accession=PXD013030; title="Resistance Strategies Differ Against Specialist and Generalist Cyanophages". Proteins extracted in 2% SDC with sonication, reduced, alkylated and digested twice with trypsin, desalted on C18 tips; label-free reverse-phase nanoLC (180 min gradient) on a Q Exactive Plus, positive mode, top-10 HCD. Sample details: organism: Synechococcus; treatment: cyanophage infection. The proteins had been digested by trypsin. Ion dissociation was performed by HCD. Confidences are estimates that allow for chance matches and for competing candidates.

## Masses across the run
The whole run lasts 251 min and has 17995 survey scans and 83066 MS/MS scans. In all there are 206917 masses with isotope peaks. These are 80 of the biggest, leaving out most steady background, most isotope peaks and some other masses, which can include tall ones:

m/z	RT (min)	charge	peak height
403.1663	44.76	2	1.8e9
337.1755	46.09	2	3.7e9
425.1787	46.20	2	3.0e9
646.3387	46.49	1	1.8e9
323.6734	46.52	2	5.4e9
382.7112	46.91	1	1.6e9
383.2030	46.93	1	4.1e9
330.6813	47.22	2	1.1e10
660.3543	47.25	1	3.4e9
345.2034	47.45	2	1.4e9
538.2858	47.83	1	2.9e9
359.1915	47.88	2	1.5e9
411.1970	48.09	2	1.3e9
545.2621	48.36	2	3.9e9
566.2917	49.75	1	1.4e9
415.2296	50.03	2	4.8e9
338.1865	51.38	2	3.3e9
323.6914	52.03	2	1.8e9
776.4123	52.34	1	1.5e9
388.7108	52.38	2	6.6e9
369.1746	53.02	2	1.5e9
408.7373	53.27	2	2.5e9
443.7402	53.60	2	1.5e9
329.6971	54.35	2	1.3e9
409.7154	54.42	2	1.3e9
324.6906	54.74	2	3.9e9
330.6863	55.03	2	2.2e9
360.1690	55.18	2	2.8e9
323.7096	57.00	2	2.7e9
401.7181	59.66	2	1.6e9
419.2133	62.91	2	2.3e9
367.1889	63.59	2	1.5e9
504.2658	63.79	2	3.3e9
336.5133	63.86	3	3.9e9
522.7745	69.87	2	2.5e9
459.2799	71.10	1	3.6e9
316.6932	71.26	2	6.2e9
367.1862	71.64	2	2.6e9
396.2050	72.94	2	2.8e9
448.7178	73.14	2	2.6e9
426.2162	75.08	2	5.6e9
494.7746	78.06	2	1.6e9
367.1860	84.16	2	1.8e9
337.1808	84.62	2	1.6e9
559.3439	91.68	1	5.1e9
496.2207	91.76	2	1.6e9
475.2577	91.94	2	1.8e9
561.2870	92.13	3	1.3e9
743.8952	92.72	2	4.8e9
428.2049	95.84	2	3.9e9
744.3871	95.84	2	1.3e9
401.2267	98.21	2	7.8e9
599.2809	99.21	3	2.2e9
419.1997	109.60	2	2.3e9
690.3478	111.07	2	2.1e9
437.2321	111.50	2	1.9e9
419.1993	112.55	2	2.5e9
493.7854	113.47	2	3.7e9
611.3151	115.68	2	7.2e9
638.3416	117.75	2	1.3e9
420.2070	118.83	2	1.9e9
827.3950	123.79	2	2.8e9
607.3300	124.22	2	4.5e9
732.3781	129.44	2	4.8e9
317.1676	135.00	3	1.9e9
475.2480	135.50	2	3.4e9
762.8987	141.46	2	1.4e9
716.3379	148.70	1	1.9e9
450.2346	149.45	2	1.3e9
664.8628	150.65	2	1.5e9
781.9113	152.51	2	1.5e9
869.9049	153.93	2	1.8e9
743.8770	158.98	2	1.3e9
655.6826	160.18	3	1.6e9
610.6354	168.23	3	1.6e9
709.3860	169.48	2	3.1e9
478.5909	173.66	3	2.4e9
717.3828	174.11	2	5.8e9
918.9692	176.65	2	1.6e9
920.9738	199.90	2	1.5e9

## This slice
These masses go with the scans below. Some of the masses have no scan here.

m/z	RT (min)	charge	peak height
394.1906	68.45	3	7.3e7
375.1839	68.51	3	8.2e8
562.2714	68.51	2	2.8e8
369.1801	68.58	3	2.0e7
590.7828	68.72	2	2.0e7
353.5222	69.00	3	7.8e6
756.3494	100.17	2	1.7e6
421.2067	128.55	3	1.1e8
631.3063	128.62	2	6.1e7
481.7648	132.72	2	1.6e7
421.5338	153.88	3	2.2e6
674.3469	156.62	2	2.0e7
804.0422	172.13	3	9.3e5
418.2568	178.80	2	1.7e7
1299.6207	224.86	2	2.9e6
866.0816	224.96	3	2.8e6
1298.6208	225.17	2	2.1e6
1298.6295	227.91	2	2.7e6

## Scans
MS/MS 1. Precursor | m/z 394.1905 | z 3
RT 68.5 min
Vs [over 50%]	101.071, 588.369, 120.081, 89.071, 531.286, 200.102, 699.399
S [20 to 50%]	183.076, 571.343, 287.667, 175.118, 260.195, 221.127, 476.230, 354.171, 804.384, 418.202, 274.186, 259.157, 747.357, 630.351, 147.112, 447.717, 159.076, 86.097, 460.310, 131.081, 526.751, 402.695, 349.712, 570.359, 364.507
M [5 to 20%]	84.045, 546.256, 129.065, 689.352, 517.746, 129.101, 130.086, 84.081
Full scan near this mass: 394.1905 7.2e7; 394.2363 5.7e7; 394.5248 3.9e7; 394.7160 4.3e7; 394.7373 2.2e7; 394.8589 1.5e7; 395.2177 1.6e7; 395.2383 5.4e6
Suggested sequence: AGTFDDDK[Carbamidomethyl]VR, 0.45; else AGTFDD[Carbamidomethyl]DKVR, 0.15; else AGTFDDD[Carbamidomethyl]KVR, 0.10
Positional isomers that this scan does not fully resolve.
Peak annotations, taking the likeliest candidate: a2 at 101.07; Imm-F at 120.08; b2 at 129.07; y1 at 175.12; y2 at 274.19; y4 2+ at 287.67; y6 2+ at 402.70; y7 2+ at 476.23; y8-H2O 2+ at 517.75; y8 2+ at 526.75; y9-H2O 2+ at 546.26; y5 at 689.35; y6 at 804.38

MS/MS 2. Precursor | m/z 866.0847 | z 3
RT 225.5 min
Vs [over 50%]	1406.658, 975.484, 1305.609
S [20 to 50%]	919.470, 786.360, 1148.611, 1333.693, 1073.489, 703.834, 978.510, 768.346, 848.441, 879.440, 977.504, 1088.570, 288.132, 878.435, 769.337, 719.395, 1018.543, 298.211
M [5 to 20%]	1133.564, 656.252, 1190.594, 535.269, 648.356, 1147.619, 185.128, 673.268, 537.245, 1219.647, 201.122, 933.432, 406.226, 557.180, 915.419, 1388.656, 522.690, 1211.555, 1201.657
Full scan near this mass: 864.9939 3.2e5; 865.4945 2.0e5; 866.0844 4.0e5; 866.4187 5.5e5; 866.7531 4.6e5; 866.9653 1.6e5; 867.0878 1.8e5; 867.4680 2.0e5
Suggested sequence: QTGGDDVLFGTVTN[Deamidated]GDVAEAIESATK, 0.85
Peak annotations: int AI at 185.13; int TV at 201.12; y4 at 406.23; y5 at 535.27; b6-NH3 at 557.18; y6 at 648.36; b7-NH3 at 656.25; b7 at 673.27; y14 2+ at 703.83; y7 at 719.40; b8-H2O at 768.35; b8-NH3 at 769.34; b8 at 786.36; y8 at 848.44; b9-H2O at 915.42; y9 at 919.47; b9 at 933.43; y10 at 1018.54; b11-H2O at 1073.49; y11 at 1133.56; y12 at 1190.59; y13 at 1305.61; b14-H2O at 1388.66; b14 at 1406.66

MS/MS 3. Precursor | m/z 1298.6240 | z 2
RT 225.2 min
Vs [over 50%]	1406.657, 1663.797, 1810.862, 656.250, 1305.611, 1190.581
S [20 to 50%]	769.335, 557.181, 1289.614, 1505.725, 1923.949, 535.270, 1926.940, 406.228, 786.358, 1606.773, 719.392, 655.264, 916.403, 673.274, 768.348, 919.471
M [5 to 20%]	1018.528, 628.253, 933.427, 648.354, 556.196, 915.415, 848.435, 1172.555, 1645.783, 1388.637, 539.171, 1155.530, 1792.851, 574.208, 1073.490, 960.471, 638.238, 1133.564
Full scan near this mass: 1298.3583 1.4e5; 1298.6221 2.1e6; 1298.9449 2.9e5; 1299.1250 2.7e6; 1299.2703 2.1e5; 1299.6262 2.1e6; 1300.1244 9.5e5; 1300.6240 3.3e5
The same neutral mass as scan 2, at another charge and at about the same time. The peaks in common include that scan's y5, y6, y7, y8, y9, y10, y11 and y13.
Suggested sequence: QTGGDDVLFGTVTN[Deamidated]GDVAEAIESATK, 0.90
Peak annotations: y4 at 406.23; y5 at 535.27; b6-H2O at 556.20; b6-NH3 at 557.18; b6 at 574.21; y6 at 648.35; b7-H2O at 655.26; b7-NH3 at 656.25; b7 at 673.27; y7 at 719.39; b8-H2O at 768.35; b8-NH3 at 769.34; b8 at 786.36; y8 at 848.44; b9-H2O at 915.42; b9-NH3 at 916.40; y9 at 919.47; b9 at 933.43; y10 at 1018.53; b11-H2O at 1073.49; y11 at 1133.56; b12-H2O at 1172.56; precursor-H2O 2+ at 1289.61; y13 at 1305.61; b14-H2O at 1388.64; y15 at 1505.73; y16 at 1606.77; y17-H2O at 1645.78; y17 at 1663.80; y18-H2O at 1792.85; y18 at 1810.86; y19 at 1923.95

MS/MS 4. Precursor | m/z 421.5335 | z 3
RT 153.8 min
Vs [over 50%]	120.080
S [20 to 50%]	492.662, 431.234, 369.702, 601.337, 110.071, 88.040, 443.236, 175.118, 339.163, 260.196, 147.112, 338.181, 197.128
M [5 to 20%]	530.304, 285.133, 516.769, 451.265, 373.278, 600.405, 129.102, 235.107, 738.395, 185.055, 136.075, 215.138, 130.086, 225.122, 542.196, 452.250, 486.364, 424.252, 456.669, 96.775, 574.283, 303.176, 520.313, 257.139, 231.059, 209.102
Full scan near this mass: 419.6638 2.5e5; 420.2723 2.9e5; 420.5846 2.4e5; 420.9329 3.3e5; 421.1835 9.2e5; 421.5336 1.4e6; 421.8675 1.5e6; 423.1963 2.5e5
Suggested sequence: DN[Deamidated]FFHAVGAQR, 0.99
Peak annotations: a1 at 88.04; Imm-H at 110.07; Imm-F at 120.08; y1 at 175.12; int HA at 209.10; b2 at 231.06; y5-NH3 2+ at 257.14; int FH at 285.13; y2 at 303.18; y7 2+ at 369.70; y4 at 431.23; y8 2+ at 443.24; y9 2+ at 516.77; y5 at 530.30; y10 2+ at 574.28; y6 at 601.34; y7 at 738.40

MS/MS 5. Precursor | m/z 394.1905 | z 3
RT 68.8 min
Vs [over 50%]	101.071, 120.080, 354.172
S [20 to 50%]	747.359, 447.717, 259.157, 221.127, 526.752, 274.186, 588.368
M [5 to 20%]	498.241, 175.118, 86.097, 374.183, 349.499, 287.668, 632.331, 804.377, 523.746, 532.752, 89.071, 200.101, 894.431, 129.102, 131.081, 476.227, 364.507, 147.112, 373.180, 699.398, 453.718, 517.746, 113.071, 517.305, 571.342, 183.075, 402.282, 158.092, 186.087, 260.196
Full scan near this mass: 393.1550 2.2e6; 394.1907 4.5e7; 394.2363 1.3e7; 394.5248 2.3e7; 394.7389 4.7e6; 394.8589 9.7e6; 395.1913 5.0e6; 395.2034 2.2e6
Suggested sequence: unknown

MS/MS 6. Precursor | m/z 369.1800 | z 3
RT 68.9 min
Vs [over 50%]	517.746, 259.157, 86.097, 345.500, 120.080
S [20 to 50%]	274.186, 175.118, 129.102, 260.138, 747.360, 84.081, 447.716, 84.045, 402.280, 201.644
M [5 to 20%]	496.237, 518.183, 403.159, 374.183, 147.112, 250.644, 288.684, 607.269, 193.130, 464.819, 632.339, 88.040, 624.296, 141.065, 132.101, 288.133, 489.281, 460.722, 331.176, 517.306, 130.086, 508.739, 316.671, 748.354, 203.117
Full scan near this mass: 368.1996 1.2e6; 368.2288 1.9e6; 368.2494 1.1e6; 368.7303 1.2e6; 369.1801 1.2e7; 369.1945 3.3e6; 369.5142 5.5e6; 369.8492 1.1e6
Suggested sequence: AGT[Dehydrated]FDDDKVR, 0.85
Peak annotations: Imm-K-NH3 at 84.08; Imm-D at 88.04; Imm-F at 120.08; int GT[Dehydrated] at 141.07; y1 at 175.12; y3-NH3 2+ at 193.13; y3 2+ at 201.64; y4-NH3 2+ at 250.64; y4 2+ at 259.16; y2 at 274.19; int GT[Dehydrated]F at 288.13; y5 2+ at 316.67; y9 3+ at 345.50; y6 2+ at 374.18; y3 at 402.28; int GT[Dehydrated]FD at 403.16; y7 2+ at 447.72; y9-H2O 2+ at 508.74; y4 at 517.31; y9 2+ at 517.75; y5 at 632.34; y6 at 747.36

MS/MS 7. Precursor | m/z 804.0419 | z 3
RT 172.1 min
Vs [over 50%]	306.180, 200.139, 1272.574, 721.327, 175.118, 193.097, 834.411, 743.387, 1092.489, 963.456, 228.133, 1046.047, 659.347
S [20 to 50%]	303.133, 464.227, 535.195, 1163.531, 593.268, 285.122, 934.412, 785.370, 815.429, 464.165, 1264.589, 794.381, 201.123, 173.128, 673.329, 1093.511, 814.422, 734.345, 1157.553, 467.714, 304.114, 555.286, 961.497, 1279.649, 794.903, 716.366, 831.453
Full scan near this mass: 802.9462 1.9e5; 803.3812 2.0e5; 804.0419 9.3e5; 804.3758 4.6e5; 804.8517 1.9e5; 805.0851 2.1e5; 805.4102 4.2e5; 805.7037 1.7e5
Suggested sequence: none found

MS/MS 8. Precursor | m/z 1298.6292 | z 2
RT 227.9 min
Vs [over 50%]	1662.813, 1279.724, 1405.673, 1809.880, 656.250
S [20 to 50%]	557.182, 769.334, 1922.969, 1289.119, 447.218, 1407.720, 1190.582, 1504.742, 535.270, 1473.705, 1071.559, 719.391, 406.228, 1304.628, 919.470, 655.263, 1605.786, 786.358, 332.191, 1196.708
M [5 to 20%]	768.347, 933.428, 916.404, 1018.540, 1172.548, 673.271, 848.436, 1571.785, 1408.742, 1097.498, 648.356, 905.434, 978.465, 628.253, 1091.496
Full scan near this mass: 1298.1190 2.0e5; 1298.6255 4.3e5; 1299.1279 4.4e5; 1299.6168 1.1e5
Suggested sequence: QTGGDDVLFGTVTNGDVAEAIESATK at M+1, 0.99
Peak annotations: y4 at 406.23; y5 at 535.27; b6-NH3 at 557.18; y6 at 648.36; b7-H2O at 655.26; b7-NH3 at 656.25; b7 at 673.27; y7 at 719.39; b8-H2O at 768.35; b8-NH3 at 769.33; b8 at 786.36; y8 at 848.44; a9 at 905.43; b9-NH3 at 916.40; y9 at 919.47; b9 at 933.43; y10 at 1018.54; b11 at 1091.50; b12-H2O at 1172.55; precursor-H2O 2+ at 1289.12; y13 at 1304.63; y15 at 1504.74; y16 at 1605.79; y17 at 1662.81; y18 at 1809.88; y19 at 1922.97

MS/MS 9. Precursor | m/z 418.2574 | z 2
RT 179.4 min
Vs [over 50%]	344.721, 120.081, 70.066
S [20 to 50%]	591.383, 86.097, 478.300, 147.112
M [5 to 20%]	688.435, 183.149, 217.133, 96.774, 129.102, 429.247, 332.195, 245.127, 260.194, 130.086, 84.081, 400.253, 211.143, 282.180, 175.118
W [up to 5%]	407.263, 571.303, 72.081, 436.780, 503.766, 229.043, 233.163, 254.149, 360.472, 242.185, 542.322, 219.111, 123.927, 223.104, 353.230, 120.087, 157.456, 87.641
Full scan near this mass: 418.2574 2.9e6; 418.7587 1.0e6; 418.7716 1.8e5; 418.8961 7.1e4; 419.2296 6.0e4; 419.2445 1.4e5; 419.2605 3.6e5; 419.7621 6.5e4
Suggested sequence: FPIAFIK, 0.99
Peak annotations: Imm-P at 70.07; Imm-K-NH3 at 84.08; Imm-L/I at 86.10; Imm-F at 120.08; y1-H2O at 129.10; y1-NH3 at 130.09; y1 at 147.11; int PI-CO at 183.15; int PI at 211.14; a2 at 217.13; int AF at 219.11; y2-H2O at 242.19; b2 at 245.13; y2 at 260.19; int PIA at 282.18; int IAF at 332.20; y6 2+ at 344.72; y3 at 407.26; b4 at 429.25; y4 at 478.30; y5 at 591.38; y6 at 688.44

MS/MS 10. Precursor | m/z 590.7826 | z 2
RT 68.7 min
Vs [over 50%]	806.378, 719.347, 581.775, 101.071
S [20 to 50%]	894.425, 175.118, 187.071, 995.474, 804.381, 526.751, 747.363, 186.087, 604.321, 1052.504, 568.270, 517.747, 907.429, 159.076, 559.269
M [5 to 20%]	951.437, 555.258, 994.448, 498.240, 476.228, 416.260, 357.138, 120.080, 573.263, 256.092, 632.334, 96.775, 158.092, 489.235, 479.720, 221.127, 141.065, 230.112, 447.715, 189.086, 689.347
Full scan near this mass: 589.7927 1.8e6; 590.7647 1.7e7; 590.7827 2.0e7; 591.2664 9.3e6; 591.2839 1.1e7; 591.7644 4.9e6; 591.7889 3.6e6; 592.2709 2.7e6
Relative to scan 6, the neutral mass is about 75.03 Da heavier. The peaks in common include scan 6's y1, y5, y6 and y7 2+.
Suggested sequence: [Carbamidomethyl]-AGTFDDDKVR, 0.70
Peak annotations: a1 at 101.07; Imm-F at 120.08; int GT-H2O at 141.07; a2 at 158.09; int GT at 159.08; y1 at 175.12; b2 at 186.09; y7 2+ at 447.72; y8-H2O 2+ at 489.24; y8 2+ at 498.24; y9-H2O 2+ at 517.75; y9 2+ at 526.75; precursor-H2O 2+ at 581.78; y5 at 632.33; y6 at 747.36; y7 at 894.43; y8 at 995.47; y9 at 1052.50

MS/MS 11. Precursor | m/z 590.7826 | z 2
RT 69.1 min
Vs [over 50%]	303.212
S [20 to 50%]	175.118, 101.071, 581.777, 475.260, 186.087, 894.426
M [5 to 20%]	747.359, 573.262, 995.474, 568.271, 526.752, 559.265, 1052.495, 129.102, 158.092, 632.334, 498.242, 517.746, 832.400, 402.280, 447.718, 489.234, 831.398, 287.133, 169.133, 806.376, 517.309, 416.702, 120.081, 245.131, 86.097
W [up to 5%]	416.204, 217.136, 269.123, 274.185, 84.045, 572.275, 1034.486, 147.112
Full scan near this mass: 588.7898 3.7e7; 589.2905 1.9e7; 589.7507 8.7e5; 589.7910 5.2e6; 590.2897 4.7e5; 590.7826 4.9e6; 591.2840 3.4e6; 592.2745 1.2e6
Suggested sequence: no peptide assigned

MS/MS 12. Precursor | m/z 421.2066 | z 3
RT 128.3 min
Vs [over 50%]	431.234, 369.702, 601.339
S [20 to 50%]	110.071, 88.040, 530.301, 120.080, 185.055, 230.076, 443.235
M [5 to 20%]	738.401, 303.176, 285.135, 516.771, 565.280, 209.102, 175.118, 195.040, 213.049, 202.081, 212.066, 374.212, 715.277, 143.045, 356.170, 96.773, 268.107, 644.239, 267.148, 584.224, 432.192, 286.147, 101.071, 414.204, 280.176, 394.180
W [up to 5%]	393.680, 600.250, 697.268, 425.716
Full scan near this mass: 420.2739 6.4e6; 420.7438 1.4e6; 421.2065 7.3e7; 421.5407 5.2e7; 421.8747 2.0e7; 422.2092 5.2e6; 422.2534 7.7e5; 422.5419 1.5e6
Against scan 4, the neutral mass is about 0.98 Da lighter. Recurring here: that scan's y2, y4, y5, y6, y7, y7 2+, y8 2+ and y9 2+. Moved by the same mass: that scan's b2 to 230.08.
Suggested sequence: DNFFHAVGAQR, 0.99
Peak annotations: a1 at 88.04; Imm-Q at 101.07; Imm-H at 110.07; Imm-F at 120.08; y1 at 175.12; a2 at 202.08; int HA at 209.10; b2-H2O at 212.07; b2-NH3 at 213.05; b2 at 230.08; int FH at 285.14; y2-NH3 at 286.15; y2 at 303.18; int FHA at 356.17; y7 2+ at 369.70; y3 at 374.21; y4-NH3 at 414.20; y4 at 431.23; y8 2+ at 443.24; y9 2+ at 516.77; y5 at 530.30; y10-NH3 2+ at 565.28; y6 at 601.34; b5-NH3 at 644.24; b6-NH3 at 715.28; y7 at 738.40

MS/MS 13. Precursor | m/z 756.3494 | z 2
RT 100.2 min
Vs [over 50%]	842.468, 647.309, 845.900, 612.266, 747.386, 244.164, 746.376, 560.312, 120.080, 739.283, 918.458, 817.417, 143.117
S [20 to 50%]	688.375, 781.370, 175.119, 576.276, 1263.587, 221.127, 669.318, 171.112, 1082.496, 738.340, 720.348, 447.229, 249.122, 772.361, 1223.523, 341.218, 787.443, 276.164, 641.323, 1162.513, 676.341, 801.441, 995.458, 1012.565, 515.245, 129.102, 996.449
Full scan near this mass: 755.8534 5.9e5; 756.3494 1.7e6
Suggested sequence: FTTDETAVAEGGSAR, 0.99
Peak annotations: Imm-F at 120.08; y1 at 175.12; a2 at 221.13; b2 at 249.12; y5 at 447.23; y11-H2O 2+ at 515.25; y6 at 576.28; y7 at 647.31; y8 at 746.38; y9 at 817.42; y10 at 918.46; y12 at 1162.51; y13 at 1263.59

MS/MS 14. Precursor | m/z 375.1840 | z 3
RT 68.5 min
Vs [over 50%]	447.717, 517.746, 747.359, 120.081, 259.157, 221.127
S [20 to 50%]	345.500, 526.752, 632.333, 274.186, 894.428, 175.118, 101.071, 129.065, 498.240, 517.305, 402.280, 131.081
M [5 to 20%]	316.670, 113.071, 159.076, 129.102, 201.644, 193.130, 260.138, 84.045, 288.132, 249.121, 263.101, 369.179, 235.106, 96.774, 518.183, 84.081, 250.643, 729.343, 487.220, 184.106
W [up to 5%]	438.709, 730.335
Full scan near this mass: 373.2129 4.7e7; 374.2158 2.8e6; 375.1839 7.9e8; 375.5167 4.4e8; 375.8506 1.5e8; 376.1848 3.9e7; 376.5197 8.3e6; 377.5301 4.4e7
Relative to scan 6, the neutral mass is about 18.01 Da heavier. The peaks in common include that scan's y3, y3 2+, y4, y4 2+, y5, y5 2+, y6 and y7 2+. Moved by the same mass, divided by the ion's charge: scan 6's y9 2+ to 526.75.
Suggested sequence: AGTFDDDKVR, 0.99
Peak annotations: Imm-K-NH3 at 84.08; a2 at 101.07; Imm-F at 120.08; b2 at 129.07; int GT-CO at 131.08; int GT at 159.08; y1 at 175.12; y3-NH3 2+ at 193.13; y3 2+ at 201.64; int TF-CO at 221.13; int FD-CO at 235.11; int TF at 249.12; y4-NH3 2+ at 250.64; y4 2+ at 259.16; int FD at 263.10; y2 at 274.19; y5 2+ at 316.67; precursor-H2O 3+ at 369.18; y3 at 402.28; y7-H2O 2+ at 438.71; y7 2+ at 447.72; y8 2+ at 498.24; y4 at 517.31; y9-H2O 2+ at 517.75; y9 2+ at 526.75; y5 at 632.33; y6-H2O at 729.34; y6-NH3 at 730.34; y6 at 747.36; y7 at 894.43

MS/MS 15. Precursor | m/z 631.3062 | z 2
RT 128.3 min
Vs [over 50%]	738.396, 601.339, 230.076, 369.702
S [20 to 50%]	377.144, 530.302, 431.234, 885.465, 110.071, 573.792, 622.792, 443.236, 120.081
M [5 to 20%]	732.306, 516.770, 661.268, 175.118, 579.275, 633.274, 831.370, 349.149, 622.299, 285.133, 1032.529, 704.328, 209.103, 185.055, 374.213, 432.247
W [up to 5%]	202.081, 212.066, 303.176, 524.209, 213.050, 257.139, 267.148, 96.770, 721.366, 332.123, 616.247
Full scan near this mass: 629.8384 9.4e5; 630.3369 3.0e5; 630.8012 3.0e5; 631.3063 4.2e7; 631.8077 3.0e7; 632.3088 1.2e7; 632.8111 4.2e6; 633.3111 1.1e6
The same neutral mass as scan 12, at another charge and at about the same time. Shared peaks include that scan's y3, y4, y5, y6, y7, y7 2+, y8 2+ and y9 2+.
Suggested sequence: DNFFHAVGAQR, 0.99
Peak annotations: Imm-H at 110.07; Imm-F at 120.08; y1 at 175.12; a2 at 202.08; int HA at 209.10; b2-H2O at 212.07; b2-NH3 at 213.05; b2 at 230.08; y5-NH3 2+ at 257.14; int FH at 285.13; y2 at 303.18; a3 at 349.15; y7 2+ at 369.70; y3 at 374.21; b3 at 377.14; y4 at 431.23; y8 2+ at 443.24; y9 2+ at 516.77; b4 at 524.21; y5 at 530.30; y10 2+ at 573.79; y6 at 601.34; precursor-H2O 2+ at 622.30; precursor-NH3 2+ at 622.79; a5 at 633.27; b5 at 661.27; y7-NH3 at 721.37; b6 at 732.31; y7 at 738.40; b7 at 831.37; y8 at 885.47; y9 at 1032.53

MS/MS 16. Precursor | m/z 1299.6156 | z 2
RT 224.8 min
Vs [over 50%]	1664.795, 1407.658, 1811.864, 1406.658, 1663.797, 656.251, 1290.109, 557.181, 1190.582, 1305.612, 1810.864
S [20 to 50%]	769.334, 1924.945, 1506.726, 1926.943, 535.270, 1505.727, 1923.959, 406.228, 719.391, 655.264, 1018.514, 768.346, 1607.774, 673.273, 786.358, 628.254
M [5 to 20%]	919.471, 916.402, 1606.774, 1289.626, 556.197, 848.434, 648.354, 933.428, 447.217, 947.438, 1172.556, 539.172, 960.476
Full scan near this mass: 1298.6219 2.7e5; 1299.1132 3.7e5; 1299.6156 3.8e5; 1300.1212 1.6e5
Suggested sequence: QTGGDDVLFGTVTN[Deamidated]GDVAEAIESATK at M+2, 0.90
Peak annotations: y4 at 406.23; y5 at 535.27; b6-H2O at 556.20; b6-NH3 at 557.18; y6 at 648.35; b7-H2O at 655.26; b7-NH3 at 656.25; b7 at 673.27; y7 at 719.39; b8-H2O at 768.35; b8-NH3 at 769.33; b8 at 786.36; y8 at 848.43; b9-NH3 at 916.40; y9 at 919.47; b9 at 933.43; b12-H2O at 1172.56; precursor-NH3 2+ at 1290.11; y13 at 1305.61; y15 at 1505.73; y15 isotope at 1506.73; y16 at 1606.77; y16 isotope at 1607.77; y17 at 1663.80; y17 isotope at 1664.80; y18 at 1810.86; y18 isotope at 1811.86; y19 at 1923.96

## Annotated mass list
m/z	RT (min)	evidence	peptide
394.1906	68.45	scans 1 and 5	AGTFDDDK[Carbamidomethyl]VR (only a guess)
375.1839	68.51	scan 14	AGTFDDDKVR
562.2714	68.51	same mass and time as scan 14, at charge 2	AGTFDDDKVR
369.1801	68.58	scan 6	AGT[Dehydrated]FDDDKVR
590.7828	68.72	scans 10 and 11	[Carbamidomethyl]-AGTFDDDKVR (uncertain)
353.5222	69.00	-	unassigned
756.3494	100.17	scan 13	FTTDETAVAEGGSAR
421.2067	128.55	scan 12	DNFFHAVGAQR
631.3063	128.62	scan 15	DNFFHAVGAQR
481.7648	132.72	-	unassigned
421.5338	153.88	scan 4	DN[Deamidated]FFHAVGAQR
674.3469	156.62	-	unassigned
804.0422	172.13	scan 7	unassigned
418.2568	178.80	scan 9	FPIAFIK
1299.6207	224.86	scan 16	QTGGDDVLFGTVTN[Deamidated]GDVAEAIESATK at M+2
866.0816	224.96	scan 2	QTGGDDVLFGTVTN[Deamidated]GDVAEAIESATK
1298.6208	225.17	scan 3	QTGGDDVLFGTVTN[Deamidated]GDVAEAIESATK
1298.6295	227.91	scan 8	QTGGDDVLFGTVTNGDVAEAIESATK at M+1